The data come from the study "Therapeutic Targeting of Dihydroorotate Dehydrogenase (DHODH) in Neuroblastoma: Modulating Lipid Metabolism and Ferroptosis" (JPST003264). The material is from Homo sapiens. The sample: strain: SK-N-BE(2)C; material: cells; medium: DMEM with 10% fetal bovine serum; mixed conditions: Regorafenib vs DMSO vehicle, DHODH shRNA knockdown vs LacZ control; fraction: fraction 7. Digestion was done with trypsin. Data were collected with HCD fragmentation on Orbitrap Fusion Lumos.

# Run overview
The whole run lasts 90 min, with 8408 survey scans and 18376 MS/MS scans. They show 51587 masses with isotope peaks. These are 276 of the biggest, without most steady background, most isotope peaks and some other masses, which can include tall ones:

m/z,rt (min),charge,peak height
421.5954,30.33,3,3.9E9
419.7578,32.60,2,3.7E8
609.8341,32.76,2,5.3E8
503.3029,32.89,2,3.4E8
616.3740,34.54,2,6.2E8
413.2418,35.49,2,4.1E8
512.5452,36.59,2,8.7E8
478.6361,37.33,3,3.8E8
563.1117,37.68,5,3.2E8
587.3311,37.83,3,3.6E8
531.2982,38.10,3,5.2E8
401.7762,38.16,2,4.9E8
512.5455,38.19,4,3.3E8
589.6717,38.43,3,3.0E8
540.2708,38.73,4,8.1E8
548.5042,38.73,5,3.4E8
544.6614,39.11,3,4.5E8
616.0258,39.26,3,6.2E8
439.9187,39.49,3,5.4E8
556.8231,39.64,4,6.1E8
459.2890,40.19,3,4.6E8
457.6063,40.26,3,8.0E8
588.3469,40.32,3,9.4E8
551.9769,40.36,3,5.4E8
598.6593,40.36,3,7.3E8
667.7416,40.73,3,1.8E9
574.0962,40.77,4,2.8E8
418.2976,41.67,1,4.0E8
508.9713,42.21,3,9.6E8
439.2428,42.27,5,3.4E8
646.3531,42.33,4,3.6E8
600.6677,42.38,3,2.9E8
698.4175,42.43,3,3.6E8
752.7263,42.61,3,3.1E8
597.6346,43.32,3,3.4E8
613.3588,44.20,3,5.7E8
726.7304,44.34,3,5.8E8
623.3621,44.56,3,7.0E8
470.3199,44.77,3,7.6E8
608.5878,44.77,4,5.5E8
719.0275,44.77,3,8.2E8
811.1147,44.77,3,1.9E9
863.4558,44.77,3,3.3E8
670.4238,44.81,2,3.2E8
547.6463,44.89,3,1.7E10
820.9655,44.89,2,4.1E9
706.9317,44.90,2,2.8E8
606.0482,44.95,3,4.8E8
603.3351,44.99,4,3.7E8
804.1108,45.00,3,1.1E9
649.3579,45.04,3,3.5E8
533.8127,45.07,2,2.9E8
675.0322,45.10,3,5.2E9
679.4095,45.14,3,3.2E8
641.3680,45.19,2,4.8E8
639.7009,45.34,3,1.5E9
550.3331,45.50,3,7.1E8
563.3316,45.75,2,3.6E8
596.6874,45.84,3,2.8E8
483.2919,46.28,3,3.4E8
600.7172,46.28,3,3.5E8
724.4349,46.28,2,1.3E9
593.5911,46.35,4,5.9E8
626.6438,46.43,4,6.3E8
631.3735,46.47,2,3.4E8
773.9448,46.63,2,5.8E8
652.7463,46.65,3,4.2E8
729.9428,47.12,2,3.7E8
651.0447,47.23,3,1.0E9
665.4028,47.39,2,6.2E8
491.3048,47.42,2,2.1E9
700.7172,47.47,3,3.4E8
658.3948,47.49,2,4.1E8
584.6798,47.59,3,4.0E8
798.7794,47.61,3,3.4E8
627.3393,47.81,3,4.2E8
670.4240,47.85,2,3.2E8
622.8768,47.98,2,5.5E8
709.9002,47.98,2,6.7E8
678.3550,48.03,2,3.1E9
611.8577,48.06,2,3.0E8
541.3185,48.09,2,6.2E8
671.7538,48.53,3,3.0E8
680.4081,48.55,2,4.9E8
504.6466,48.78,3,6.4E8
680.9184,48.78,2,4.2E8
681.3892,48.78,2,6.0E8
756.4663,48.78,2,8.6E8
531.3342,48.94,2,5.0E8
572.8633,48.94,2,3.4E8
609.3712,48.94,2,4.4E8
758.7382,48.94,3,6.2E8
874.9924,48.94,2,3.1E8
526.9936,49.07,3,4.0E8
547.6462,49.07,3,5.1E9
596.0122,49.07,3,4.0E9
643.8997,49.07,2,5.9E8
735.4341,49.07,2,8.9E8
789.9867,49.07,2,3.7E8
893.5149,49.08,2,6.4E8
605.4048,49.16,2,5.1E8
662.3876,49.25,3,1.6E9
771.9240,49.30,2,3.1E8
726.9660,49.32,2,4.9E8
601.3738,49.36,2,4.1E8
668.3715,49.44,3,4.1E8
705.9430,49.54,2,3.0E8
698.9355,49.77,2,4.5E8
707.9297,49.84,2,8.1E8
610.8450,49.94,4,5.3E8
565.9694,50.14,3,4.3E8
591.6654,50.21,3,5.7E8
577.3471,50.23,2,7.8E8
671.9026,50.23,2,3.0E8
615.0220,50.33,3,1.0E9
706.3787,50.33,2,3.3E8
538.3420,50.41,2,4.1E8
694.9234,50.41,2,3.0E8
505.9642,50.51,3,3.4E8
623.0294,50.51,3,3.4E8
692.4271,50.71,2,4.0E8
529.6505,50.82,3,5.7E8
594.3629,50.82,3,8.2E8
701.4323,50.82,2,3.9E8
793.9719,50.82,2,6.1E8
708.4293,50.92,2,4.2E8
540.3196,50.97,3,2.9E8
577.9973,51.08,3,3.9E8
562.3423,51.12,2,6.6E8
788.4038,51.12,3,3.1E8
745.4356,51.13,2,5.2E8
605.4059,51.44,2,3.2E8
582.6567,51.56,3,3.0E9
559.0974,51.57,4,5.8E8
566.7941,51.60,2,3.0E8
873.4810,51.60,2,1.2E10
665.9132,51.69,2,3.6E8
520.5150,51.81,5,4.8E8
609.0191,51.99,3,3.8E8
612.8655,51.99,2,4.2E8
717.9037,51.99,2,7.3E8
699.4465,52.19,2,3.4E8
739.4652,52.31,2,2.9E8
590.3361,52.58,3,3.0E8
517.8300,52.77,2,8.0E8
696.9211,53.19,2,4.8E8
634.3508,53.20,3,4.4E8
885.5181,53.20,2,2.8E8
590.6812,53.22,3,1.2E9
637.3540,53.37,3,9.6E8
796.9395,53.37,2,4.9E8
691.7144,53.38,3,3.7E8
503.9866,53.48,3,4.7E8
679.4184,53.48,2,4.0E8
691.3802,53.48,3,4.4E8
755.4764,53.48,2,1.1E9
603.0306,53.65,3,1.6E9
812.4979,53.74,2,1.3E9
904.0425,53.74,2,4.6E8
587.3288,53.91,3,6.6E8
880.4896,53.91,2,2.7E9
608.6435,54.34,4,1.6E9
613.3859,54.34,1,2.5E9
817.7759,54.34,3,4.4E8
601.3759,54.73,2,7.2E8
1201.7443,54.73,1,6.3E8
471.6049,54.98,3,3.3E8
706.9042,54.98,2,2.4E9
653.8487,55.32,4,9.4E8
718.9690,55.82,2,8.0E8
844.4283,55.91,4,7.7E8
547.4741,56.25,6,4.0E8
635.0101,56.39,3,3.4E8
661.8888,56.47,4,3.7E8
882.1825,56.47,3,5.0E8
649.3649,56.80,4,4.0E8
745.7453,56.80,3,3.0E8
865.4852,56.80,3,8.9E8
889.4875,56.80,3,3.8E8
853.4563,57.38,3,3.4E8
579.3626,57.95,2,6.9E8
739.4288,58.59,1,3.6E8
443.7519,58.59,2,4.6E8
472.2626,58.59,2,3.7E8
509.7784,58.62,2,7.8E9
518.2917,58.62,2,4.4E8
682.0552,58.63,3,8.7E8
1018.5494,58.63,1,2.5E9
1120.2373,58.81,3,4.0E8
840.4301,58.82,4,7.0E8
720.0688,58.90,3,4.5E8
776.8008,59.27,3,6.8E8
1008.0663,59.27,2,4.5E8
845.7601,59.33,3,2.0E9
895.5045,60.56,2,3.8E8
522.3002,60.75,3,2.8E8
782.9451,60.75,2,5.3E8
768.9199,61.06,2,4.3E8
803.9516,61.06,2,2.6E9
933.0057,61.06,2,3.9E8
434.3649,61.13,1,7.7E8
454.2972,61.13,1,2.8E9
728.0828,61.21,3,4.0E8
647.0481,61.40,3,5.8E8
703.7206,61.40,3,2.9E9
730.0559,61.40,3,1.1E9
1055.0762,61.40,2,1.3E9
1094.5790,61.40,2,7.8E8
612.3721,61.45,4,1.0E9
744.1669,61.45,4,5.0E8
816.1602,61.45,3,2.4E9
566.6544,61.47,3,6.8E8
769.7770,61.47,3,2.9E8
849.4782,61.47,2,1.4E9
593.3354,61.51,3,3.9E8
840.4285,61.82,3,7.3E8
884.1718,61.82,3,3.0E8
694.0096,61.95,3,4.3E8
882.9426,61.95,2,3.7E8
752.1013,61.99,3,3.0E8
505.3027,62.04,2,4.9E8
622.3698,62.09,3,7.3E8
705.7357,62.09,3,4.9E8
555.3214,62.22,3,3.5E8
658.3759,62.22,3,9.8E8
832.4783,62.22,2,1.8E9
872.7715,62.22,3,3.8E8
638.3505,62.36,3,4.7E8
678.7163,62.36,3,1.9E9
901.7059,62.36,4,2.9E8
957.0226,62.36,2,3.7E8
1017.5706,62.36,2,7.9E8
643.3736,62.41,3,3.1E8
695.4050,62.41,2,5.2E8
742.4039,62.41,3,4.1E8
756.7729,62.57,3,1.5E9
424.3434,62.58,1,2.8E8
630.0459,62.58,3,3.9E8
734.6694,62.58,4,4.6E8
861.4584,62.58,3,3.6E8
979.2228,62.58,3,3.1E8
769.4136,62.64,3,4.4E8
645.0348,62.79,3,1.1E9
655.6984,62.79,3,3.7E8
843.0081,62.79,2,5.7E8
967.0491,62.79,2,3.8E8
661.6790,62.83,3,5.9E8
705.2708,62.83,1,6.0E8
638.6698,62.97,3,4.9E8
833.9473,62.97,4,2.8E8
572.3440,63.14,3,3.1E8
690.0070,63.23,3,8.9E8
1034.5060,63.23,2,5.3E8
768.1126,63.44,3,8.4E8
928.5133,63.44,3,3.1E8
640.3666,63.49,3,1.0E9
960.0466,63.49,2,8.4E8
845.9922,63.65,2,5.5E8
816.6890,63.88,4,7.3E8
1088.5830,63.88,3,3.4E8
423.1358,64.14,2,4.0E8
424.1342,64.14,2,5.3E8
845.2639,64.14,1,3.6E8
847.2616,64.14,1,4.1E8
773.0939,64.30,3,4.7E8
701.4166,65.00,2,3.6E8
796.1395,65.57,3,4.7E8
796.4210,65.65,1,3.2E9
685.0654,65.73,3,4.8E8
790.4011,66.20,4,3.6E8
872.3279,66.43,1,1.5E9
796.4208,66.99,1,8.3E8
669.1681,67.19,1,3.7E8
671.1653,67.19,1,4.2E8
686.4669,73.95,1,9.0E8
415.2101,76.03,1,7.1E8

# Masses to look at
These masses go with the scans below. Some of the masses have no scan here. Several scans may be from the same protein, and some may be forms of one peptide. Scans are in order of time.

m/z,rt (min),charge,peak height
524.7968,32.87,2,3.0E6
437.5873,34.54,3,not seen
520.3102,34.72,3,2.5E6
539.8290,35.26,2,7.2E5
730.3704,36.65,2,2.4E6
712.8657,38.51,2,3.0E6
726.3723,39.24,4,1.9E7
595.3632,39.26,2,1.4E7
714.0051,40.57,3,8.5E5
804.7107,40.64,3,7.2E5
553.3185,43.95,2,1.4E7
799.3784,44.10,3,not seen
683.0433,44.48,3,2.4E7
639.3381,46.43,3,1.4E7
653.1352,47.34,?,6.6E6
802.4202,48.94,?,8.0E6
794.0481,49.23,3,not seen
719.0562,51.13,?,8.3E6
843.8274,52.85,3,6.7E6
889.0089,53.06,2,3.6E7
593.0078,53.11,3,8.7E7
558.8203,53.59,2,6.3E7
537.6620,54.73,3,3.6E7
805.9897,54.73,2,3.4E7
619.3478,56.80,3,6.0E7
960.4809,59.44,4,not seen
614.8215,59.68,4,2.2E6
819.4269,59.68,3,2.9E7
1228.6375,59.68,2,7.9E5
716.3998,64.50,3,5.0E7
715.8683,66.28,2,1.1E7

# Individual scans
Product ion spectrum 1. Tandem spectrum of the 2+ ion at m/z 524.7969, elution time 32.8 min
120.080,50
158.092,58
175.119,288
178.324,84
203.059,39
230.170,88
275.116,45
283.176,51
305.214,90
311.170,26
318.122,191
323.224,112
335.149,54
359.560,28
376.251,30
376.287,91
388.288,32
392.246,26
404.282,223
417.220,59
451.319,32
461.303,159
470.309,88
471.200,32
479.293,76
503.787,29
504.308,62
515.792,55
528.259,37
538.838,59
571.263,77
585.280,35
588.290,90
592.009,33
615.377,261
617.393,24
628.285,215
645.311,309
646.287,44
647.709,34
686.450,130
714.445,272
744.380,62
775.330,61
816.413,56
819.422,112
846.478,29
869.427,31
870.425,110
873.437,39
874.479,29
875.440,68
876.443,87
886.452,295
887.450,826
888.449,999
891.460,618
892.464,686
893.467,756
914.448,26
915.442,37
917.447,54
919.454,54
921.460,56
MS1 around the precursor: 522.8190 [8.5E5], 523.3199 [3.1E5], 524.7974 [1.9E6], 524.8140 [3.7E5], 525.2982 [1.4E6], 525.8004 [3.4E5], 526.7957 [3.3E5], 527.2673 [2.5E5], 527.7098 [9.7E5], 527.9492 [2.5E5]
Ranked matches:
  [TMTpro]-VGPGVC[Carbamidomethyl]R (99%)
From: WD repeat-containing protein 74 (WDR74, Q6RFH5)
Annotated peaks: y(1)-NH3 = 158.092; y(1) = 175.119; intact tag = 305.214; int(GPGV) = 311.170; y(2)-NH3 = 318.122; y(2) = 335.149; a(1) = 376.287; b(1) = 404.282; b(2) = 461.303; precursor-H2O^2 = 515.792; y(5)-NH3 = 571.263; y(5) = 588.290; b(4) = 615.377; y(6)-NH3 = 628.285; y(6) = 645.311; a(5) = 686.450; b(5) = 714.445; a(6) = 846.478; b(6) = 874.479

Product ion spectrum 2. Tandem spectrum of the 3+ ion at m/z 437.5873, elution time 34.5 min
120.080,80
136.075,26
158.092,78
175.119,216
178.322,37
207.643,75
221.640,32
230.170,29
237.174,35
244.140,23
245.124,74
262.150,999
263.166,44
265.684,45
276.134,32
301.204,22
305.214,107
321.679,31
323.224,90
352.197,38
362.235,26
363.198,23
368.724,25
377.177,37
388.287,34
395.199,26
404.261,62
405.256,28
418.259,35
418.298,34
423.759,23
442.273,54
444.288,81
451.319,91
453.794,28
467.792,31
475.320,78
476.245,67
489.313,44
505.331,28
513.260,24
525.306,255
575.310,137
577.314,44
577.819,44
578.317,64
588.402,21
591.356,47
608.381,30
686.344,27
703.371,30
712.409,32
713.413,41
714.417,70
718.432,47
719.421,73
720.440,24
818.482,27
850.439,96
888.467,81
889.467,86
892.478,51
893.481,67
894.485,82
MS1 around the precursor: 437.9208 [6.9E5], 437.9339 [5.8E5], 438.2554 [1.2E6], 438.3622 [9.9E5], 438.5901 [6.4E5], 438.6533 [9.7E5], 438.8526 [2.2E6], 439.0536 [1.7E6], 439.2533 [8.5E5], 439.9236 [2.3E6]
Ranked matches:
  [TMTpro]-RFQVVDSR (99%)
From: 3-mercaptopyruvate sulfurtransferase (MPST, P25325)
Annotated peaks: immonium F = 120.080; y(1)-NH3 = 158.092; y(1) = 175.119; y(2)-H2O = 244.140; y(2)-NH3 = 245.124; y(2) = 262.150; int(FQ) = 276.134; intact tag = 305.214; b(3)^2 = 368.724; y(3) = 377.177; b(4)^2 = 418.259; b(5)^2 = 467.792; y(4) = 476.245; b(6)^2 = 525.306; y(5) = 575.310; b(2)-NH3 = 591.356; b(2) = 608.381; y(6)-NH3 = 686.344; y(6) = 703.371; b(3)-H2O = 718.432; b(3)-NH3 = 719.421; b(4)-NH3 = 818.482; y(7) = 850.439

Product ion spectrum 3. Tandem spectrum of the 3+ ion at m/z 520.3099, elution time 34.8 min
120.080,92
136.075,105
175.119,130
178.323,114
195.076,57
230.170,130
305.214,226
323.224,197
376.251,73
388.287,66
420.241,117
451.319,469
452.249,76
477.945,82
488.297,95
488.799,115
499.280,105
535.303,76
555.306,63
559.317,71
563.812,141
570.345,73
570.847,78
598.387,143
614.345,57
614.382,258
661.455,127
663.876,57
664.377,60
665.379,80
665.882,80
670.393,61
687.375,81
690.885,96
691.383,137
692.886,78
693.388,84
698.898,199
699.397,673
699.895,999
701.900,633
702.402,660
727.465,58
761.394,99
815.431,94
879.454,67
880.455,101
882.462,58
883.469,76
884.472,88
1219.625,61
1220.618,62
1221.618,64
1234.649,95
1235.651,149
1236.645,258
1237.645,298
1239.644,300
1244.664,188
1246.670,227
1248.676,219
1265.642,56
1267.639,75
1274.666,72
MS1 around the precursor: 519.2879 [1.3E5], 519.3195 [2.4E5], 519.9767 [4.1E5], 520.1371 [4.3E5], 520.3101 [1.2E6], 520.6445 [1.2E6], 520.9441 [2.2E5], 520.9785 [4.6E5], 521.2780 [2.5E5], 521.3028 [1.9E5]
Ranked matches:
  [TMTpro]-DRQQLYK[TMTpro] (90%)
From: Cleavage stimulation factor subunit 1 (CSTF1, Q05048)
Annotated peaks: immonium Y = 136.075; intact tag = 305.214; b(1) = 420.241; y(1) = 451.319; b(2)-NH3 = 559.317; y(6)^2 = 570.345; y(6)^2+i = 570.847; y(2) = 614.382; b(3)-NH3 = 687.375; y(3) = 727.465; b(4)-NH3 = 815.431

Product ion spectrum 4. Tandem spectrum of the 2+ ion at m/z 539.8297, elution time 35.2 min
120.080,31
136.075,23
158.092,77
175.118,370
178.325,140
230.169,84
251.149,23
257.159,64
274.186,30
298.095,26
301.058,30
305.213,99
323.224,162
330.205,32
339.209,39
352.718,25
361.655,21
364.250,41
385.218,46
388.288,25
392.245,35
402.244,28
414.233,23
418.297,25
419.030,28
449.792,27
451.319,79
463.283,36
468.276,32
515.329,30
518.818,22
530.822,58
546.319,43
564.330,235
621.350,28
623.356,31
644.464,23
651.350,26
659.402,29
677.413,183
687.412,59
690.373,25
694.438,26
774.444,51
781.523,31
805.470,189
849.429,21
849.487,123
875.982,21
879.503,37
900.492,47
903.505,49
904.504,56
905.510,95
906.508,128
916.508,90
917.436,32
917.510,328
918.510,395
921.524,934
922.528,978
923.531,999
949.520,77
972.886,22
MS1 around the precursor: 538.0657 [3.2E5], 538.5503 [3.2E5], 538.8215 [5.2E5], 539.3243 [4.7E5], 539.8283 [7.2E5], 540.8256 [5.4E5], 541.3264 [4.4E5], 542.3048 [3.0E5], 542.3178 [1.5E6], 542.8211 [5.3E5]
Ranked matches:
  [TMTpro]-SATLQVR (99%)
From: RNA-binding protein NOB1 (NOB1, Q9ULX3)
Annotated peaks: y(1)-NH3 = 158.092; y(1) = 175.118; y(2)-NH3 = 257.159; y(2) = 274.186; intact tag = 305.213; a(1) = 364.250; y(3)-NH3 = 385.218; b(1) = 392.245; y(3) = 402.244; int(ATLQ) = 414.233; b(2) = 463.283; y(4) = 515.329; precursor-H2O^2 = 530.822; b(3)-H2O = 546.319; b(3) = 564.330; b(4)-H2O = 659.402; b(4) = 677.413; y(6) = 687.412; b(5) = 805.470

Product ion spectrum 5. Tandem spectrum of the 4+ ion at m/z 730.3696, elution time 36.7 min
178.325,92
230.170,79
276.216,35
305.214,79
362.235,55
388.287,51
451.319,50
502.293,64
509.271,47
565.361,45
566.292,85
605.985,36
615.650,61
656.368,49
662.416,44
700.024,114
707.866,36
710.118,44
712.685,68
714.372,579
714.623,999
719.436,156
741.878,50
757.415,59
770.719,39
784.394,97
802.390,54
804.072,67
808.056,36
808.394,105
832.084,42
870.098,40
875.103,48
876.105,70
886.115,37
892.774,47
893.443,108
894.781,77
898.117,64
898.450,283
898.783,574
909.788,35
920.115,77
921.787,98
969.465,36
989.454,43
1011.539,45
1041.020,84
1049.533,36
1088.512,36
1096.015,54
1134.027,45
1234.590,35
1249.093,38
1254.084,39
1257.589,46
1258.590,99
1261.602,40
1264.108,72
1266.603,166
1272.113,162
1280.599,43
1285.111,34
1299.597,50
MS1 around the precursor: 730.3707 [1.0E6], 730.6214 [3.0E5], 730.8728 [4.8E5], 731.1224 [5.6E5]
Ranked matches:
  [TMTpro]-GM[Oxidation]GPGTPAGYGR[Methyl]GREEYEGPNK[TMTpro] (60%)
  [TMTpro]-GM[Oxidation]GPGTPAGYGRGR[Methyl]EEYEGPNK[TMTpro] (20%)
  something else (20%)
From: Splicing factor, proline- and glutamine-rich (SFPQ, P23246), if the peptide is right
Annotated peaks, taking the likeliest candidate: intact tag = 305.214; b(1) = 362.235; y(1) = 451.319; b(3)-CH4SO = 502.293; b(2) = 509.271; y(2) = 565.361; b(3) = 566.292; b(5)-CH4SO = 656.368; y(3) = 662.416; y(16)^3 = 700.024; precursor-CH4SO^4 = 714.372; precursor-CH4SO^4+i = 714.623; y(4) = 719.436; y(10)^2 = 741.878; b(6)-CH4SO = 757.415; y(20)^3 = 804.072; y(6) = 1011.539; y(16)-NH3^2 = 1041.020; y(16)^2 = 1049.533; b(21)^2 = 1234.590; b(11) = 1266.603

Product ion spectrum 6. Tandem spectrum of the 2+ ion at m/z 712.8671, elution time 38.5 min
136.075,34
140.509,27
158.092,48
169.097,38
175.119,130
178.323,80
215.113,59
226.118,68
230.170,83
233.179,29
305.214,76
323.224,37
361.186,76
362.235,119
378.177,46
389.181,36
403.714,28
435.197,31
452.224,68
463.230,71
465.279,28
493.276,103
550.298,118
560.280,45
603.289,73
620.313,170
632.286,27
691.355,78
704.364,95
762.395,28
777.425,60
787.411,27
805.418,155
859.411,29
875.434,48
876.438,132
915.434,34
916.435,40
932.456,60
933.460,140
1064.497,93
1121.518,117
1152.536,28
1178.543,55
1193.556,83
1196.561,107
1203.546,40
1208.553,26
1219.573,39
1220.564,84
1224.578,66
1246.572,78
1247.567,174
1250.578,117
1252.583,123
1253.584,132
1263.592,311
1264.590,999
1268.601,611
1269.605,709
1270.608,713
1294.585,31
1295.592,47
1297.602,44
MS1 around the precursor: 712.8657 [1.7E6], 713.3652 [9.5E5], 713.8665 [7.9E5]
Ranked matches:
  [TMTpro]-GMGPGTPAGYGR (99%)
From: Splicing factor, proline- and glutamine-rich (SFPQ, P23246)
Annotated peaks: immonium Y = 136.075; y(1)-NH3 = 158.092; y(1) = 175.119; y(2)-NH3 = 215.113; int(PAG) = 226.118; intact tag = 305.214; y(7)^2 = 361.186; b(1) = 362.235; y(3)-NH3 = 378.177; int(PAGY) = 389.181; y(4)-NH3 = 435.197; y(4) = 452.224; a(2) = 465.279; b(2) = 493.276; b(3) = 550.298; y(6)-NH3 = 603.289; y(6) = 620.313; b(5) = 704.364; a(6) = 777.425; b(6)-H2O = 787.411; b(6) = 805.418; y(9) = 875.434; y(10)-NH3 = 915.434; y(10) = 932.456

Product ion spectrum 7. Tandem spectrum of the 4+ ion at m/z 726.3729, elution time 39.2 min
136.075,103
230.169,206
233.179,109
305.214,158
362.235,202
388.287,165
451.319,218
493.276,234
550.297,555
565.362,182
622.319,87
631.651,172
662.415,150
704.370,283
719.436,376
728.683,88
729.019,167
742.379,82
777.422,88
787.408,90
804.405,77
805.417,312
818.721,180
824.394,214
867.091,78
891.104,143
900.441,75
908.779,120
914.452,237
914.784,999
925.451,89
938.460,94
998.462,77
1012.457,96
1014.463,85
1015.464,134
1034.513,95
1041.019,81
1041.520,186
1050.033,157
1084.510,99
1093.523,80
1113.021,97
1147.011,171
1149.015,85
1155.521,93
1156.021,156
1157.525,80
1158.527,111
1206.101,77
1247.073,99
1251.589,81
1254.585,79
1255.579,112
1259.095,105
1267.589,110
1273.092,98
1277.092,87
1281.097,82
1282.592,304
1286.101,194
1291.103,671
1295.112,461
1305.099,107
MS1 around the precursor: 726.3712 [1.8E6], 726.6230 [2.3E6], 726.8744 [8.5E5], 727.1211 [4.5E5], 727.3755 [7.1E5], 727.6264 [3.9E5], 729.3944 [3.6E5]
Ranked matches:
  [TMTpro]-GMGPGTPAGYGR[Methyl]GREEYEGPNK[TMTpro] (15%)
  [TMTpro]-GMGPGTPAGYGRGR[Methyl]EEYEGPNK[TMTpro] (15%)
  something else (70%)
From: Splicing factor, proline- and glutamine-rich (SFPQ, P23246), if the peptide is right
Annotated peaks, taking the likeliest candidate: immonium Y = 136.075; intact tag = 305.214; b(1) = 362.235; y(1) = 451.319; b(2) = 493.276; b(3) = 550.297; y(2) = 565.362; y(3) = 662.415; b(5) = 704.370; y(4) = 719.436; b(18)^3 = 728.683; b(18)^3+i = 729.019; a(6) = 777.422; b(6)-H2O = 787.408; b(6) = 805.417; y(16)-NH3^2 = 1041.019; y(16)-NH3^2+i = 1041.520

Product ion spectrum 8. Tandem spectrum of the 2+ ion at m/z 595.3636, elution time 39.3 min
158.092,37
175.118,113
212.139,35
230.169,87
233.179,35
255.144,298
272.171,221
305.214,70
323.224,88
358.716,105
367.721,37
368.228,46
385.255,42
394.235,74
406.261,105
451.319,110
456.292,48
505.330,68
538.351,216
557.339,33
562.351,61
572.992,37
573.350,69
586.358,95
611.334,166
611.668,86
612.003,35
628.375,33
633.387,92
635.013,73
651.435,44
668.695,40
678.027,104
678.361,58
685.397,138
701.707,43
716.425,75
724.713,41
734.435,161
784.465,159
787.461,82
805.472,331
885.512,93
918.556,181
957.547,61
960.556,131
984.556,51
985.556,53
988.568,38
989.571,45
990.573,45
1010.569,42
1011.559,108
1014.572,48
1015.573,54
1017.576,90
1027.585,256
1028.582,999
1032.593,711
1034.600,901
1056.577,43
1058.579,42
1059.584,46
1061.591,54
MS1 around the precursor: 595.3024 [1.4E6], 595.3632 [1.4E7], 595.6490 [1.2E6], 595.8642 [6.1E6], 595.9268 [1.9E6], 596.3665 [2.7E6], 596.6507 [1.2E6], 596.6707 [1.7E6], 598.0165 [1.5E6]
Ranked matches:
  [TMTpro]-TVGATALPR (99%)
From: T-complex protein 1 subunit theta (CCT8, P50990)
Annotated peaks: y(1)-NH3 = 158.092; y(1) = 175.118; y(2)-NH3 = 255.144; y(2) = 272.171; intact tag = 305.214; y(3)-NH3 = 368.228; y(3) = 385.255; b(1) = 406.261; y(4) = 456.292; b(2) = 505.330; y(5) = 557.339; b(3) = 562.351; precursor-H2O^2 = 586.358; y(6) = 628.375; b(4) = 633.387; y(7) = 685.397; b(5)-H2O = 716.425; b(5) = 734.435; y(8) = 784.465; b(6)-H2O = 787.461; b(6) = 805.472; b(7) = 918.556

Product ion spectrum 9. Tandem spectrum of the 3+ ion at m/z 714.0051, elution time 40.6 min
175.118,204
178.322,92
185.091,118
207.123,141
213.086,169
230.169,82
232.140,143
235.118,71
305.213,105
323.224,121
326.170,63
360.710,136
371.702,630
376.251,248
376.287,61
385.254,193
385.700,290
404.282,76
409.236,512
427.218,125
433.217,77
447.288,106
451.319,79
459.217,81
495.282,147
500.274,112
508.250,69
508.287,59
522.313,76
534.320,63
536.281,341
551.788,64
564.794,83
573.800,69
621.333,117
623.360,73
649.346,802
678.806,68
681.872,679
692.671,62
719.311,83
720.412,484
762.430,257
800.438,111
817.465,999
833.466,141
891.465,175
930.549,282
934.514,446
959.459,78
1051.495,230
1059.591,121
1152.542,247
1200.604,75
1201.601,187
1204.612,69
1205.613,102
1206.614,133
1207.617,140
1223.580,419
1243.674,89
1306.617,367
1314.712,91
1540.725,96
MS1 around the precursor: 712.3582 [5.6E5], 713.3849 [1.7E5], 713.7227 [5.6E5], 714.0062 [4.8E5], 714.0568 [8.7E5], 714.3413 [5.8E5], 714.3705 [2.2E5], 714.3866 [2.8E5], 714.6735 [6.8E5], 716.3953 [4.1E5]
Ranked matches:
  [TMTpro]-AC[Carbamidomethyl]PHM[Oxidation]ATC[Carbamidomethyl]GNVLFEGR (99%)
From: Cytosolic carboxypeptidase 1 (AGTPBP1, Q9UPW5)
Annotated peaks: y(1) = 175.118; y(2) = 232.140; intact tag = 305.213; b(1) = 376.251; b(4)^2 = 385.700; b(5)^2 = 459.217; y(4) = 508.250; a(2) = 508.287; b(2) = 536.281; y(5) = 621.333; precursor-CH4SO^3 = 692.671; y(8) = 891.465; y(9) = 1051.495; y(10) = 1152.542; y(11) = 1223.580; y(12)-CH4SO = 1306.617; y(14)-CH4SO = 1540.725

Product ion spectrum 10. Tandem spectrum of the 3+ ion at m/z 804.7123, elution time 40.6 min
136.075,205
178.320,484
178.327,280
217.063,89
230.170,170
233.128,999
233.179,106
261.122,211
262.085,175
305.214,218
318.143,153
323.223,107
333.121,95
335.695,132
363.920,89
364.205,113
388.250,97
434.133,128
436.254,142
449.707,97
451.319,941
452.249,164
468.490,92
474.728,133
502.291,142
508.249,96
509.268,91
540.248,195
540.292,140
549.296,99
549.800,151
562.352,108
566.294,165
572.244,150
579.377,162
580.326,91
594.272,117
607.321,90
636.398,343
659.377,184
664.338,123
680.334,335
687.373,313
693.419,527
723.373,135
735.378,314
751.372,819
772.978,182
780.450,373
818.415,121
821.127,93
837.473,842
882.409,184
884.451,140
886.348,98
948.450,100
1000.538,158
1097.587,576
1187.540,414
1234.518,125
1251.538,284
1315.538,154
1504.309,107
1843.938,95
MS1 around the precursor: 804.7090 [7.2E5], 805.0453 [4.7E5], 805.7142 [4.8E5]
Ranked matches:
  [TMTpro]-M[Oxidation]GGGGAMNM[Oxidation]GDPYGSGGQK[TMTpro] (70%)
  [TMTpro]-M[Oxidation]GGGGAM[Oxidation]NMGDPYGSGGQK[TMTpro] (25%)
From: Splicing factor, proline- and glutamine-rich (SFPQ, P23246)
Annotated peaks, taking the likeliest candidate: immonium Y = 136.075; int(PY-CO) = 233.128; int(PY) = 261.122; int(NM[Oxidation]) = 262.085; intact tag = 305.214; int(PYG) = 318.143; int(NM[Oxidation]GD) = 434.133; y(1) = 451.319; b(1) = 452.249; b(3)-CH4SO = 502.291; b(2) = 509.268; y(8)-H2O^2 = 540.292; y(8)^2 = 549.296; y(2)-NH3 = 562.352; b(3) = 566.294; y(2) = 579.377; y(3) = 636.398; b(5) = 680.334; b(6)-CH4SO = 687.373; y(4) = 693.419; a(6) = 723.373; b(6) = 751.372; y(5) = 780.450; b(7)-CH4SO = 818.415; y(6) = 837.473; b(7) = 882.409; y(7) = 1000.538; y(8) = 1097.587; b(11)-CH4SO = 1251.538; b(11) = 1315.538

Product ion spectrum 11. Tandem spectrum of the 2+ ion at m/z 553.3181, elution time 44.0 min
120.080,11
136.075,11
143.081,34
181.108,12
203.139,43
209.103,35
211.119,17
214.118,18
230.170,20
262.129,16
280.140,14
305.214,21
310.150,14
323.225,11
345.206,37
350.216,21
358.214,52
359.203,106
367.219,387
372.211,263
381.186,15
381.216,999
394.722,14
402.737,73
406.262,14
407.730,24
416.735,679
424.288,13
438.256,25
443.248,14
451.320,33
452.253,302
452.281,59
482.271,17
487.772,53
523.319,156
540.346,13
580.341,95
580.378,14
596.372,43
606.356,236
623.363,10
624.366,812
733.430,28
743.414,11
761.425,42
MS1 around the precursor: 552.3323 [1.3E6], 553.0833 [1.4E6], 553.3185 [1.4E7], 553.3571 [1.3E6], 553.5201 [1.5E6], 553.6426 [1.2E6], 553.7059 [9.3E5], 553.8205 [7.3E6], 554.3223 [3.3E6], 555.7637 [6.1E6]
Ranked matches:
  [TMTpro]-FATHAAAL (99%)
From: Splicing factor, proline- and glutamine-rich (SFPQ, P23246)
Annotated peaks: immonium F = 120.080; int(AA) = 143.081; int(HA-CO) = 181.108; y(2) = 203.139; int(HA) = 209.103; int(AAA) = 214.118; int(HAA) = 280.140; intact tag = 305.214; int(ATH) = 310.150; b(4)-H2O^2 = 372.211; int(ATHA) = 381.186; b(4)^2 = 381.216; b(5)-H2O^2 = 407.730; b(5)^2 = 416.735; a(1) = 424.288; b(6)-H2O^2 = 443.248; b(6)^2 = 452.253; b(1) = 452.281; y(5) = 482.271; b(7)^2 = 487.772; b(2) = 523.319; a(3) = 596.372; b(3)-H2O = 606.356; b(3) = 624.366; a(4) = 733.430; b(4)-H2O = 743.414; b(4) = 761.425

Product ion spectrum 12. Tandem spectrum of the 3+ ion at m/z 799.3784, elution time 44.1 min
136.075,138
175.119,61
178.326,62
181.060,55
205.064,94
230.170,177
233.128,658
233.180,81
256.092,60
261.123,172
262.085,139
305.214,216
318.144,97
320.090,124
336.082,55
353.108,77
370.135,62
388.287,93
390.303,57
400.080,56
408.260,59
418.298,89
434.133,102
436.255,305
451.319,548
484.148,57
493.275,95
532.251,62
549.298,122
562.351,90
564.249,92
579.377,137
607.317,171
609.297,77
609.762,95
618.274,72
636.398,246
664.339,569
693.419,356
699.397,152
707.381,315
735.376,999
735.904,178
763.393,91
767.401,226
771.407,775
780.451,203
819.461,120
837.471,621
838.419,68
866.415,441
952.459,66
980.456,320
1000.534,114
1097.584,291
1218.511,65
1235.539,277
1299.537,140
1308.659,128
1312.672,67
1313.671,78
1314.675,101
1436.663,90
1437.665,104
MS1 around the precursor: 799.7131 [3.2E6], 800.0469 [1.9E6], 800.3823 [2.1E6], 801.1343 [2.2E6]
Ranked matches:
  [TMTpro]-MGGGGAMNM[Oxidation]GDPYGSGGQK[TMTpro] (99%)
From: Splicing factor, proline- and glutamine-rich (SFPQ, P23246)
Annotated peaks: immonium Y = 136.075; int(M[Oxidation]G) = 205.064; int(PY-CO) = 233.128; int(PY) = 261.123; int(NM[Oxidation]) = 262.085; intact tag = 305.214; int(PYG) = 318.144; int(M[Oxidation]GD) = 320.090; a(1) = 408.260; int(NM[Oxidation]GD) = 434.133; b(1) = 436.255; y(1) = 451.319; b(2) = 493.275; y(8)^2 = 549.298; y(2)-NH3 = 562.351; y(2) = 579.377; b(4) = 607.317; y(3) = 636.398; b(5) = 664.339; y(4) = 693.419; a(6) = 707.381; b(6) = 735.376; y(5) = 780.451; y(6)-H2O = 819.461; y(6) = 837.471; a(7) = 838.419; b(7) = 866.415; a(8) = 952.459; b(8) = 980.456; y(7) = 1000.534; y(8) = 1097.584; b(11)-CH4SO = 1235.539; b(11) = 1299.537

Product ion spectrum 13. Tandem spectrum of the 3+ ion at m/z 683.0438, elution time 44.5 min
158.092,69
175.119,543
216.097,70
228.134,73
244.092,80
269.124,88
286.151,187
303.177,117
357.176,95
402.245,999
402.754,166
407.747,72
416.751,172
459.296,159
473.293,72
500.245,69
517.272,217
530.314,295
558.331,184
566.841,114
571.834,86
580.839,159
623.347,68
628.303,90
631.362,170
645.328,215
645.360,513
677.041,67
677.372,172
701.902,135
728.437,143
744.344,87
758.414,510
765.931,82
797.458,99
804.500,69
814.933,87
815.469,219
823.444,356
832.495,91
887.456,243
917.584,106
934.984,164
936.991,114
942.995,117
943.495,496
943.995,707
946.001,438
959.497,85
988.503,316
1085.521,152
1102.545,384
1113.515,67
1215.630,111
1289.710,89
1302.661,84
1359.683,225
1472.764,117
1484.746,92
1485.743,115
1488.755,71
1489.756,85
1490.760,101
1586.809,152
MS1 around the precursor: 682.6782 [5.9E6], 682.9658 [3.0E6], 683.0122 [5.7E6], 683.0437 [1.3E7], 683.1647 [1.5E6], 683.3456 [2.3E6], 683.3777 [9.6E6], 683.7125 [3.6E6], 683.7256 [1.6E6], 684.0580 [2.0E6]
Ranked matches:
  [TMTpro]-RNLGSINTELQDVQR (99%)
From: Vesicle-trafficking protein SEC22b (SEC22B, O75396)
Annotated peaks: y(1)-NH3 = 158.092; y(1) = 175.119; int(NT) = 216.097; int(NL) = 228.134; int(QD) = 244.092; y(2)-NH3 = 286.151; y(2) = 303.177; int(LQD) = 357.176; y(3) = 402.245; b(5)-H2O^2 = 407.747; b(5)^2 = 416.751; b(6)^2 = 473.293; y(4)-NH3 = 500.245; y(4) = 517.272; b(7)^2 = 530.314; b(2)-NH3 = 558.331; b(8)-H2O^2 = 571.834; b(8)^2 = 580.839; y(5)-NH3 = 628.303; y(5) = 645.328; b(9)^2 = 645.360; precursor-H2O^3 = 677.041; precursor-NH3^3 = 677.372; b(10)^2 = 701.902; b(4)-NH3 = 728.437; y(6) = 758.414; b(11)^2 = 765.931; a(5) = 804.500; b(12)-NH3^2 = 814.933; b(5)-NH3 = 815.469; b(12)^2 = 823.444; b(5) = 832.495; y(7) = 887.456; y(8) = 988.503; y(9)-NH3 = 1085.521; y(9) = 1102.545; y(10) = 1215.630; b(9) = 1289.710; y(11) = 1302.661; y(12) = 1359.683; y(13) = 1472.764; y(14) = 1586.809

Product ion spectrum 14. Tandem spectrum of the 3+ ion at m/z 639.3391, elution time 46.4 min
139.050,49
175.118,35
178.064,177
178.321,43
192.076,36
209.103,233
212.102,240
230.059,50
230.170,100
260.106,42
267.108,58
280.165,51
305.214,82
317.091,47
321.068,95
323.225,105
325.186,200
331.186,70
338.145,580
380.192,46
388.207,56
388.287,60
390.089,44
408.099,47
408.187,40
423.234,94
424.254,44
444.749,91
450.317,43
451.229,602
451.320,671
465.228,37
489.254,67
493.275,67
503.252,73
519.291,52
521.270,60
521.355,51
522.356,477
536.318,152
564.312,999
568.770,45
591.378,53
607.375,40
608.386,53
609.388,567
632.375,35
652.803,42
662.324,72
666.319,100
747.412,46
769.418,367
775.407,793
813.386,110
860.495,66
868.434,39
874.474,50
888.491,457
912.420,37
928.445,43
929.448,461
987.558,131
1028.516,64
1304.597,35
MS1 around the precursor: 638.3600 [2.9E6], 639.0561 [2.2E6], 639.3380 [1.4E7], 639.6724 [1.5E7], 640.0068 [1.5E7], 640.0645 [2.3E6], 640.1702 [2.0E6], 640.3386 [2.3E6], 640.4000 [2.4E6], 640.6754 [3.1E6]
Ranked matches:
  AHEILPNLVC[Carbamidomethyl]C[Carbamidomethyl]SAK[TMTpro] (99%)
From: T-complex protein 1 subunit theta (CCT8, P50990)
Annotated peaks: b(2) = 209.103; int(PN) = 212.102; int(VC[Carbamidomethyl]) = 260.106; int(HE) = 267.108; intact tag = 305.214; int(C[Carbamidomethyl]C[Carbamidomethyl]) = 321.068; int(LPN) = 325.186; b(6)^2 = 331.186; b(3) = 338.145; int(HEI) = 380.192; b(7)^2 = 388.207; int(C[Carbamidomethyl]C[Carbamidomethyl]S-H2O) = 390.089; int(C[Carbamidomethyl]C[Carbamidomethyl]S) = 408.099; a(4) = 423.234; int(PNLV) = 424.254; b(8)^2 = 444.749; b(4) = 451.229; y(1) = 451.320; y(5)^2 = 465.228; int(HEIL) = 493.275; y(2) = 522.356; a(5) = 536.318; b(5) = 564.312; y(3)-H2O = 591.378; y(3) = 609.388; a(7) = 747.412; y(4) = 769.418; b(7) = 775.407; a(8) = 860.495; b(8) = 888.491; y(5)-NH3 = 912.420; y(5) = 929.448; b(9) = 987.558; y(6) = 1028.516

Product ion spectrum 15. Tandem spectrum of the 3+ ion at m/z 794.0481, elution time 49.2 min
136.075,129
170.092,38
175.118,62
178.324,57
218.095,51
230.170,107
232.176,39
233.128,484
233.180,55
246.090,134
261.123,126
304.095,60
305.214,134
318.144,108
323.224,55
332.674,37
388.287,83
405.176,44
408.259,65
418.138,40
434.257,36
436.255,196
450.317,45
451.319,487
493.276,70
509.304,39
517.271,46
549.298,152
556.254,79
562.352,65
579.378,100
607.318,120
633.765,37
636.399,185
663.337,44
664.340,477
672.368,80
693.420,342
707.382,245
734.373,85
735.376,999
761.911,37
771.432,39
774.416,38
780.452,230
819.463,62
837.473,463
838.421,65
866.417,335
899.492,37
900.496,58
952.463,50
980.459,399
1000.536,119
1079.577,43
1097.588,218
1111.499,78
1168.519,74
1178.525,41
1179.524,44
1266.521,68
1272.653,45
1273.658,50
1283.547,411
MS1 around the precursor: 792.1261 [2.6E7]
Against scan 12, the neutral mass is about 15.99 Da lighter. Recurring here: that scan's y(2), y(3), y(4), y(5), y(6), y(7), y(8) and y(8)^2. Moved by the same mass: that scan's b(11) to 1283.547.
Ranked matches:
  [TMTpro]-MGGGGAMNMGDPYGSGGQK[TMTpro] (99%)
From: Splicing factor, proline- and glutamine-rich (SFPQ, P23246)
Annotated peaks: immonium Y = 136.075; int(MN-CO) = 218.095; int(PY-CO) = 233.128; int(MN) = 246.090; int(PY) = 261.123; int(MGD) = 304.095; intact tag = 305.214; int(PYG) = 318.144; int(PYGS) = 405.176; a(1) = 408.259; int(NMGD) = 418.138; b(1) = 436.255; y(1) = 451.319; b(2) = 493.276; y(8)^2 = 549.298; y(2)-NH3 = 562.352; y(2) = 579.378; b(4) = 607.318; y(3) = 636.399; b(5) = 664.340; y(4) = 693.420; a(6) = 707.382; b(6) = 735.376; y(5) = 780.452; y(6)-H2O = 819.463; y(6) = 837.473; a(7) = 838.421; b(7) = 866.417; a(8) = 952.463; b(8) = 980.459; y(7) = 1000.536; y(8)-H2O = 1079.577; y(8) = 1097.588; b(9) = 1111.499; b(10) = 1168.519; b(11)-NH3 = 1266.521; b(11) = 1283.547

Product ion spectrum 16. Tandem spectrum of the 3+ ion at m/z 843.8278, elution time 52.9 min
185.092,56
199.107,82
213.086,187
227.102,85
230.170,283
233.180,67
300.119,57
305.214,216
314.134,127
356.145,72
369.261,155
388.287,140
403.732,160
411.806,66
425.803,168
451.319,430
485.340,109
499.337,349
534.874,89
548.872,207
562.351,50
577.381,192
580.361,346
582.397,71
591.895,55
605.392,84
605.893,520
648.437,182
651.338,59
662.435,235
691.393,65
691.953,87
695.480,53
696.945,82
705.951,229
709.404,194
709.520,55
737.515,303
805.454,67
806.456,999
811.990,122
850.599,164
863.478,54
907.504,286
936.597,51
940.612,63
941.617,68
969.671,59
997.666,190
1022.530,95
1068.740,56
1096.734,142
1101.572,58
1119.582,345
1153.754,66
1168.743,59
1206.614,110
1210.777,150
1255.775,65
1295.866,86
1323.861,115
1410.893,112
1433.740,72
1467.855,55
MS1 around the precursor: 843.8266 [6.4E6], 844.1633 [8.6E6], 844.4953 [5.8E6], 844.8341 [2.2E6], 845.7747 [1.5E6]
Ranked matches:
  [TMTpro]-K[TMTpro]IFVGGLSPDTPEEK[TMTpro] (99%)
From: Heterogeneous nuclear ribonucleoprotein D0 (HNRNPD, Q14103)
Annotated peaks: int(SP) = 185.092; int(TP) = 199.107; int(PD) = 213.086; int(PE) = 227.102; int(SPD) = 300.119; intact tag = 305.214; int(PDT) = 314.134; int(PEE) = 356.145; b(1)^2 = 369.261; y(4)^2 = 403.732; b(2)^2 = 425.803; y(1) = 451.319; b(3)^2 = 499.337; b(4)^2 = 548.872; y(2)-H2O = 562.351; b(5)^2 = 577.381; y(2) = 580.361; b(6)^2 = 605.893; b(7)^2 = 662.435; y(3)-H2O = 691.393; b(8)-H2O^2 = 696.945; b(8)^2 = 705.951; y(3) = 709.404; a(1) = 709.520; b(1) = 737.515; y(4) = 806.456; b(10)^2 = 811.990; b(2) = 850.599; y(5) = 907.504; a(3) = 969.671; b(3) = 997.666; y(6) = 1022.530; a(4) = 1068.740; b(4) = 1096.734; y(7)-H2O = 1101.572; y(7) = 1119.582; b(5) = 1153.754; y(8) = 1206.614; b(6) = 1210.777; a(7) = 1295.866; b(7) = 1323.861; b(8) = 1410.893; y(11) = 1433.740

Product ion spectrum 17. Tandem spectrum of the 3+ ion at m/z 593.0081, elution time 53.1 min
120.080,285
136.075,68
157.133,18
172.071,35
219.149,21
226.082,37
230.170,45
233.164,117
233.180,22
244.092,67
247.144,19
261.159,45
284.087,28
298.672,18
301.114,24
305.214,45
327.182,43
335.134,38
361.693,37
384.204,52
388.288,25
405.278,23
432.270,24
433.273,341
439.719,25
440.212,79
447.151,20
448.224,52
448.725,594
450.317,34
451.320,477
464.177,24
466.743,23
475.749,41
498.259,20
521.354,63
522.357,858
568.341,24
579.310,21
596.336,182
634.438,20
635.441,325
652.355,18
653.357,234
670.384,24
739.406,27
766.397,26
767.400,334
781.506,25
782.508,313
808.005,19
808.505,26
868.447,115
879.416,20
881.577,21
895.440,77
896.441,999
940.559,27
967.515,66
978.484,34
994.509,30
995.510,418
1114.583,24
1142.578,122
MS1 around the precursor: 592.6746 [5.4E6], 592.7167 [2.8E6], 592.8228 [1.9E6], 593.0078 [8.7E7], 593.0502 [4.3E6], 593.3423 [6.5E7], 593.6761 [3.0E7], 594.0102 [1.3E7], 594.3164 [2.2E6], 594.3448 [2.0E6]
Ranked matches:
  [TMTpro]-QYGNEVFLAK[TMTpro] (99%)
From: T-complex protein 1 subunit theta (CCT8, P50990)
Annotated peaks: immonium F = 120.080; immonium Y = 136.075; int(GN) = 172.071; int(VF-CO) = 219.149; int(NE-H2O) = 226.082; int(FL-CO) = 233.164; int(NE) = 244.092; int(VF) = 247.144; int(FL) = 261.159; int(GNE) = 301.114; intact tag = 305.214; int(YGN) = 335.134; a(1) = 405.278; b(1) = 433.273; y(1) = 451.320; int(YGNE) = 464.177; y(2) = 522.357; a(2) = 568.341; b(2)-NH3 = 579.310; b(2) = 596.336; y(3) = 635.441; b(3) = 653.357; a(4) = 739.406; b(4) = 767.400; y(4) = 782.508; a(5) = 868.447; b(5)-NH3 = 879.416; y(5) = 881.577; b(5) = 896.441; a(6) = 967.515; b(6)-NH3 = 978.484; b(6) = 995.510; a(7) = 1114.583; b(7) = 1142.578

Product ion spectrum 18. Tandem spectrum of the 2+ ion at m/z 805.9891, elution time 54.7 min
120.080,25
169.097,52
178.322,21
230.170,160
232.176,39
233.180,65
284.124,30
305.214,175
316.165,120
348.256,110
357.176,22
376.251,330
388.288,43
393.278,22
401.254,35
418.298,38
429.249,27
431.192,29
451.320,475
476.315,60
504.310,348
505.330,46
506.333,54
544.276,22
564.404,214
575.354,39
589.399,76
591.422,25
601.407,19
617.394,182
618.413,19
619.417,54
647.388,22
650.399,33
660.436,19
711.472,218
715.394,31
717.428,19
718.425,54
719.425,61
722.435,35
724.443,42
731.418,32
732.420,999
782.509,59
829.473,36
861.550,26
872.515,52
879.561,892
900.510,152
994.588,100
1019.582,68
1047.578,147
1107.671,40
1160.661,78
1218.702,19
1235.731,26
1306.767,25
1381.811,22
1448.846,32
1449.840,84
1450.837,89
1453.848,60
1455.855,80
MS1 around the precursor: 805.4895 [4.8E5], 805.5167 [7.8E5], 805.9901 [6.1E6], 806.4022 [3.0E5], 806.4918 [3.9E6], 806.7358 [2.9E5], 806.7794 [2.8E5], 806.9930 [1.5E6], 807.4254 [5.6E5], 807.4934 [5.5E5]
Ranked matches:
  [TMTpro]-AQLDPAFIK[TMTpro] (99%)
From: 3-mercaptopyruvate sulfurtransferase (MPST, P25325)
Annotated peaks: immonium F = 120.080; int(PA) = 169.097; int(DPA) = 284.124; intact tag = 305.214; int(PAF) = 316.165; a(1) = 348.256; int(QLD) = 357.176; b(1) = 376.251; int(PAFI) = 429.249; int(DPAF) = 431.192; y(1) = 451.320; a(2) = 476.315; b(2) = 504.310; y(2) = 564.404; a(3) = 589.399; b(3) = 617.394; y(3) = 711.472; b(4)-NH3 = 715.394; b(4) = 732.420; y(4) = 782.509; b(5) = 829.473; a(6) = 872.515; y(5) = 879.561; b(6) = 900.510; y(6) = 994.588; a(7) = 1019.582; b(7) = 1047.578; y(7) = 1107.671; b(8) = 1160.661; y(8)-NH3 = 1218.702; y(8) = 1235.731

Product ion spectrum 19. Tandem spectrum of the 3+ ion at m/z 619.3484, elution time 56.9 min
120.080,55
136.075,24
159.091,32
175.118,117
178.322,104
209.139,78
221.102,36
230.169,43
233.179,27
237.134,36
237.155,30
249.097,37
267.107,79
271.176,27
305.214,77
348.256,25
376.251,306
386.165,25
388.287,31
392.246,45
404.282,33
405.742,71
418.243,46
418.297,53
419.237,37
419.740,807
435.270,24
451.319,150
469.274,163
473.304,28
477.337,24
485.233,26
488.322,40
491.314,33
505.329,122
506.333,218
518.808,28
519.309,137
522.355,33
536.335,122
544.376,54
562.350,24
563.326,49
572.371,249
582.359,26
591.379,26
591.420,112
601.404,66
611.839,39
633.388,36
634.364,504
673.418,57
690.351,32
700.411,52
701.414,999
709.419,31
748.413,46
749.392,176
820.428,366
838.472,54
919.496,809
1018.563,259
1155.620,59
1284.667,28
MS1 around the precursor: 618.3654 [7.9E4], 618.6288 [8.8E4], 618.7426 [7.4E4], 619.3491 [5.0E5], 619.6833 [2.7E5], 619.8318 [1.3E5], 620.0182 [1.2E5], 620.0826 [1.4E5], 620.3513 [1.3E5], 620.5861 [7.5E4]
Ranked matches:
  [TMTpro]-APVEHVVADAGAFLR (99%)
From: RNA-binding protein NOB1 (NOB1, Q9ULX3)
Annotated peaks: immonium F = 120.080; y(1) = 175.118; int(HV-CO) = 209.139; int(HV) = 237.134; int(EH-H2O) = 249.097; int(EH) = 267.107; y(2)-NH3 = 271.176; intact tag = 305.214; a(1) = 348.256; b(1) = 376.251; y(3)-NH3 = 418.243; b(5)^2 = 419.740; y(3) = 435.270; b(6)^2 = 469.274; b(2) = 473.304; b(7)^2 = 518.808; a(3) = 544.376; y(5) = 563.326; b(3) = 572.371; b(9)^2 = 611.839; y(6) = 634.364; a(4) = 673.418; b(4) = 701.414; y(7) = 749.392; y(8) = 820.428; b(5) = 838.472; y(9) = 919.496; y(10) = 1018.563; y(11) = 1155.620; y(12) = 1284.667

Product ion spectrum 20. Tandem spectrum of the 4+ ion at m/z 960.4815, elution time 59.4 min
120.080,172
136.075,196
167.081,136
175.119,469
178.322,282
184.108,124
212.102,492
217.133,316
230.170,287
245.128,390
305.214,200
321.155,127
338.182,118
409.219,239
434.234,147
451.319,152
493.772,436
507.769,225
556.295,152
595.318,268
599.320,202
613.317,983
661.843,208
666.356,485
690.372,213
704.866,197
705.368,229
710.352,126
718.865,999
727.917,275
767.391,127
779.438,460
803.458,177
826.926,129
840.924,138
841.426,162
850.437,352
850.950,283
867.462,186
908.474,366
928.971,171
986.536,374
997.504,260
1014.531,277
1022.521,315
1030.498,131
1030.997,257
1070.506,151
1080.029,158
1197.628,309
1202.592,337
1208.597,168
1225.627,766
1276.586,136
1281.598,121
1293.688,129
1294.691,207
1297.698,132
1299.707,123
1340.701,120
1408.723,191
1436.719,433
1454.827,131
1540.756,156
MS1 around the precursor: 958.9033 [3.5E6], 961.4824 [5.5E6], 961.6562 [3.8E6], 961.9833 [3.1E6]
Ranked matches:
  [TMTpro]-ERYNFPNPNPFVEDDMDK[TMTpro]NEIASVAYR (99%)
From: Eukaryotic translation initiation factor 3 subunit D (EIF3D, O15371)
Annotated peaks: immonium F = 120.080; immonium Y = 136.075; y(1) = 175.119; int(PN-CO) = 184.108; int(PN) = 212.102; int(FP-CO) = 217.133; int(FP) = 245.128; intact tag = 305.214; y(2)-NH3 = 321.155; y(2) = 338.182; y(3) = 409.219; b(4)^2 = 434.234; b(5)^2 = 507.769; b(6)^2 = 556.295; y(5) = 595.318; b(7)^2 = 613.317; b(8)^2 = 661.843; y(6) = 666.356; b(9)-NH3^2 = 710.352; b(9)^2 = 718.865; y(10)^2 = 727.917; b(10)^2 = 767.391; y(7) = 779.438; b(11)^2 = 840.924; b(11)^2+i = 841.426; b(4)-NH3 = 850.437; y(12)^2 = 850.950; b(4) = 867.462; y(8) = 908.474; a(5) = 986.536; b(5)-NH3 = 997.504; b(5) = 1014.531; y(9) = 1022.521; y(15)^2 = 1030.498; y(15)^2+i = 1030.997; y(16)^2 = 1080.029; a(7) = 1197.628; b(7)-NH3 = 1208.597; b(7) = 1225.627; a(9) = 1408.723; b(9) = 1436.719; y(10) = 1454.827

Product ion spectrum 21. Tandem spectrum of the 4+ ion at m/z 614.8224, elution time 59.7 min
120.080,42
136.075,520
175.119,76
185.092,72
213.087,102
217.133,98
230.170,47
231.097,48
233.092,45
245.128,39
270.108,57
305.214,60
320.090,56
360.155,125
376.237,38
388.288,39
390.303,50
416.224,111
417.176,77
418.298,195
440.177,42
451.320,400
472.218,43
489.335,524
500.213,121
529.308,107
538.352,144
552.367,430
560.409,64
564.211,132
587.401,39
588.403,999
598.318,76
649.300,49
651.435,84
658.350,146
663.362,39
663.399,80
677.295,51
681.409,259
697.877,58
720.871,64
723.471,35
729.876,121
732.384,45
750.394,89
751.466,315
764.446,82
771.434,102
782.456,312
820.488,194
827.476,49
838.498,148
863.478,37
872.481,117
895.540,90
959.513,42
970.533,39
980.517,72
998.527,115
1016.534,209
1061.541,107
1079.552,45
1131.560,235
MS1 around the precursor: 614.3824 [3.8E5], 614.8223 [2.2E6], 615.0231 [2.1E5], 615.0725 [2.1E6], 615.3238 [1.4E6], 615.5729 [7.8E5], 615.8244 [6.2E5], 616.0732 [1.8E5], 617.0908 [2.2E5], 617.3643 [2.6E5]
Ranked matches:
  [TMTpro]-IAVYSC[Carbamidomethyl]PFDGM[Oxidation]ITETK[TMTpro] (99%)
From: T-complex protein 1 subunit theta (CCT8, P50990)
Annotated peaks: immonium F = 120.080; immonium Y = 136.075; int(TE-H2O) = 213.087; int(PF-CO) = 217.133; int(TE) = 231.097; int(PF) = 245.128; intact tag = 305.214; int(DGM[Oxidation]) = 320.090; int(PFD) = 360.155; a(1) = 390.303; int(PFDG) = 417.176; b(1) = 418.298; y(1) = 451.320; b(2) = 489.335; y(2) = 552.367; a(3) = 560.409; int(PFDGM[Oxidation]) = 564.211; b(3) = 588.403; y(3)-H2O = 663.399; int(PFDGM[Oxidation]I) = 677.295; y(3) = 681.409; y(10)-CH4SO^2 = 697.877; y(10)-H2O^2 = 720.871; a(4) = 723.471; y(10)^2 = 729.876; b(4) = 751.466; y(4)-H2O = 764.446; y(4) = 782.456; b(5)-H2O = 820.488; b(5) = 838.498; y(5) = 895.540; a(6) = 970.533; b(6)-H2O = 980.517; b(6) = 998.527

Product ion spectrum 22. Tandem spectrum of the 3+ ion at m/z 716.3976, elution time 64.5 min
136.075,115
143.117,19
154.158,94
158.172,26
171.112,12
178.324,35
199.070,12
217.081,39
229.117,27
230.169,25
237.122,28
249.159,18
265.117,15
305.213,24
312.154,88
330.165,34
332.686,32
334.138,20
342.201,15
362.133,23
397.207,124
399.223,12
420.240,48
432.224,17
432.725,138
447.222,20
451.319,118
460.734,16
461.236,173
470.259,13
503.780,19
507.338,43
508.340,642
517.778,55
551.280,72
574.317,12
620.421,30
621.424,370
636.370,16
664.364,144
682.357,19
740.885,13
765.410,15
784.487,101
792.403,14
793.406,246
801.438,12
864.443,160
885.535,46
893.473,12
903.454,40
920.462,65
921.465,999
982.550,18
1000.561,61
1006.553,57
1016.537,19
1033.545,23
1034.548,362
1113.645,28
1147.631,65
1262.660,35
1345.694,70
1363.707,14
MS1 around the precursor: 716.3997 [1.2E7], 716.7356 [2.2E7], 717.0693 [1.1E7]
Ranked matches:
  [TMTpro]-DMLEAGILDTYLGK[TMTpro] (99%)
From: T-complex protein 1 subunit theta (CCT8, P50990)
Annotated peaks: immonium Y = 136.075; int(GI-CO) = 143.117; int(GI) = 171.112; int(DT-H2O) = 199.070; int(DT) = 217.081; int(LD) = 229.117; int(TY-CO) = 237.122; int(TY) = 265.117; intact tag = 305.213; int(LDT-H2O) = 312.154; int(LDT) = 330.165; int(ILD) = 342.201; int(GILD) = 399.223; b(1) = 420.240; y(1) = 451.319; y(2) = 508.340; b(2) = 551.280; y(3) = 621.424; a(3) = 636.370; b(3) = 664.364; a(4) = 765.410; y(4) = 784.487; b(4) = 793.406; b(5) = 864.443; y(5) = 885.535; a(6) = 893.473; b(6)-H2O = 903.454; b(6) = 921.465; y(6)-H2O = 982.550; y(6) = 1000.561; a(7) = 1006.553; b(7)-H2O = 1016.537; b(7) = 1034.548; y(7) = 1113.645; b(8) = 1147.631; b(9) = 1262.660; b(10)-H2O = 1345.694; b(10) = 1363.707

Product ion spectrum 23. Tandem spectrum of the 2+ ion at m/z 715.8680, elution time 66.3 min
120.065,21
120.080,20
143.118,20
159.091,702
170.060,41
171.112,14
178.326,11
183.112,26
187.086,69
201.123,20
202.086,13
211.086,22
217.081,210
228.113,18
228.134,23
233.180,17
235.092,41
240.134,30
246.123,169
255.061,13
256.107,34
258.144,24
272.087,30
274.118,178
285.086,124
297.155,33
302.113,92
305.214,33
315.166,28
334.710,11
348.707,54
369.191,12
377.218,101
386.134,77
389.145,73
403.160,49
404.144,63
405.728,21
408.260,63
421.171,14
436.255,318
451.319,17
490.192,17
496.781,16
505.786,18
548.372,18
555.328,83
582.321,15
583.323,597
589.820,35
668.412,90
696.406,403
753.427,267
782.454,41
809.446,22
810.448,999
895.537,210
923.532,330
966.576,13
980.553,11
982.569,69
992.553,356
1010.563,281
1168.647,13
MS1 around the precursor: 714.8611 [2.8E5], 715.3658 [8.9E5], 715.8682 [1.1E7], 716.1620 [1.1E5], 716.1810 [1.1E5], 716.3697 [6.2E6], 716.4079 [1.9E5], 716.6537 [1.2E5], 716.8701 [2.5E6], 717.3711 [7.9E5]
Ranked matches:
  [TMTpro]-MFIGGLSWDT (99%)
From: Heterogeneous nuclear ribonucleoprotein D0 (HNRNPD, Q14103) (or a close relative)
Annotated peaks: y(1) = 120.065; immonium F = 120.080; int(IG-CO) = 143.118; immonium W = 159.091; int(IG) = 171.112; int(LS-H2O) = 183.112; int(LS) = 201.123; y(2)-H2O = 217.081; int(IGG) = 228.134; y(2) = 235.092; int(GLS-H2O) = 240.134; int(SW-CO) = 246.123; int(SW-H2O) = 256.107; int(GLS) = 258.144; int(SW) = 274.118; int(WD) = 302.113; intact tag = 305.214; int(GGLS) = 315.166; int(SWD) = 389.145; y(3)-H2O = 403.160; a(1) = 408.260; y(3) = 421.171; b(1) = 436.255; y(4)-H2O = 490.192; a(2) = 555.328; b(2) = 583.323; a(3) = 668.412; b(3) = 696.406; b(4) = 753.427; a(5) = 782.454; b(5) = 810.448; a(6) = 895.537; b(6) = 923.532; a(7) = 982.569; b(7)-H2O = 992.553; b(7) = 1010.563

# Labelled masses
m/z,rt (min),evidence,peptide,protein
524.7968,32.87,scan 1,[TMTpro]-VGPGVC[Carbamidomethyl]R,WDR74
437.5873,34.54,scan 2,[TMTpro]-RFQVVDSR,MPST
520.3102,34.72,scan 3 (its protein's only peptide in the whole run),[TMTpro]-DRQQLYK[TMTpro],CSTF1 (rests on one peptide)
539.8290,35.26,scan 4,[TMTpro]-SATLQVR,NOB1
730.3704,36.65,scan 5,[TMTpro]-GM[Oxidation]GPGTPAGYGR[Methyl]GREEYEGPNK[TMTpro] (uncertain),"SFPQ, if the peptide is right"
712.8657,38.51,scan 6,[TMTpro]-GMGPGTPAGYGR,SFPQ
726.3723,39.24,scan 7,[TMTpro]-GMGPGTPAGYGR[Methyl]GREEYEGPNK[TMTpro] (only a guess),"SFPQ, if the peptide is right"
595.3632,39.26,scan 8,[TMTpro]-TVGATALPR,CCT8
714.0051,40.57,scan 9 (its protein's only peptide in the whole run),[TMTpro]-AC[Carbamidomethyl]PHM[Oxidation]ATC[Carbamidomethyl]GNVLFEGR,AGTPBP1 (rests on one peptide)
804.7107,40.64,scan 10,[TMTpro]-M[Oxidation]GGGGAMNM[Oxidation]GDPYGSGGQK[TMTpro] (site uncertain),SFPQ
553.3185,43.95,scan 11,[TMTpro]-FATHAAAL,SFPQ
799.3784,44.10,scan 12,[TMTpro]-MGGGGAMNM[Oxidation]GDPYGSGGQK[TMTpro],SFPQ
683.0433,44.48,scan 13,[TMTpro]-RNLGSINTELQDVQR,SEC22B
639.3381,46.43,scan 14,AHEILPNLVC[Carbamidomethyl]C[Carbamidomethyl]SAK[TMTpro],CCT8
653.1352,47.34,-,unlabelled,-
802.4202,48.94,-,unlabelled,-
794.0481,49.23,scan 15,[TMTpro]-MGGGGAMNMGDPYGSGGQK[TMTpro],SFPQ
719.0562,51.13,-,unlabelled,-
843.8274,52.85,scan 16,[TMTpro]-K[TMTpro]IFVGGLSPDTPEEK[TMTpro],HNRNPD
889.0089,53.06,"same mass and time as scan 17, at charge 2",[TMTpro]-QYGNEVFLAK[TMTpro],CCT8
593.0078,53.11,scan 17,[TMTpro]-QYGNEVFLAK[TMTpro],CCT8
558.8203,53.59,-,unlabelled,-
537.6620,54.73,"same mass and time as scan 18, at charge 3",[TMTpro]-AQLDPAFIK[TMTpro],MPST
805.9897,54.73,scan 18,[TMTpro]-AQLDPAFIK[TMTpro],MPST
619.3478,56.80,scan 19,[TMTpro]-APVEHVVADAGAFLR,NOB1
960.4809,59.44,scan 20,[TMTpro]-ERYNFPNPNPFVEDDMDK[TMTpro]NEIASVAYR,EIF3D
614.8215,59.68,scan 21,[TMTpro]-IAVYSC[Carbamidomethyl]PFDGM[Oxidation]ITETK[TMTpro],CCT8
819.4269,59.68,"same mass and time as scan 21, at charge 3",[TMTpro]-IAVYSC[Carbamidomethyl]PFDGM[Oxidation]ITETK[TMTpro],CCT8
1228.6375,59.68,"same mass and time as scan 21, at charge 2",[TMTpro]-IAVYSC[Carbamidomethyl]PFDGM[Oxidation]ITETK[TMTpro],CCT8
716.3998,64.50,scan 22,[TMTpro]-DMLEAGILDTYLGK[TMTpro],CCT8
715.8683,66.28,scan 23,[TMTpro]-MFIGGLSWDT,HNRNPD (or a close relative)

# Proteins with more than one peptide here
- Scans 2 and 18: 2 peptides of 3-mercaptopyruvate sulfurtransferase (MPST, P25325). These scans cover residues 156-164 and 177-184 of its 297 residues.
- Scans 4 and 19: 2 peptides of RNA-binding protein NOB1 (NOB1, Q9ULX3). These scans cover residues 2-16 and 382-388 of its 412 residues.
- Scans 6, 10, 11, 12 and 15: 3 peptides of Splicing factor, proline- and glutamine-rich (SFPQ, P23246). These scans cover residues 366-373, 612-630 and 682-693 of its 707 residues. Scans 5 and 7 may belong here too.
- Scans 8, 14, 17, 21 and 22: 5 peptides of T-complex protein 1 subunit theta (CCT8, P50990). These scans cover residues 139-152, 172-181, 239-254, 327-335 and 491-504 of its 548 residues.
- Scans 16 and 23: 2 peptides of Heterogeneous nuclear ribonucleoprotein D0 (HNRNPD, Q14103). These scans cover residues 99-108 and 183-197 of its 355 residues. 1 of the peptides could also come from a close relative.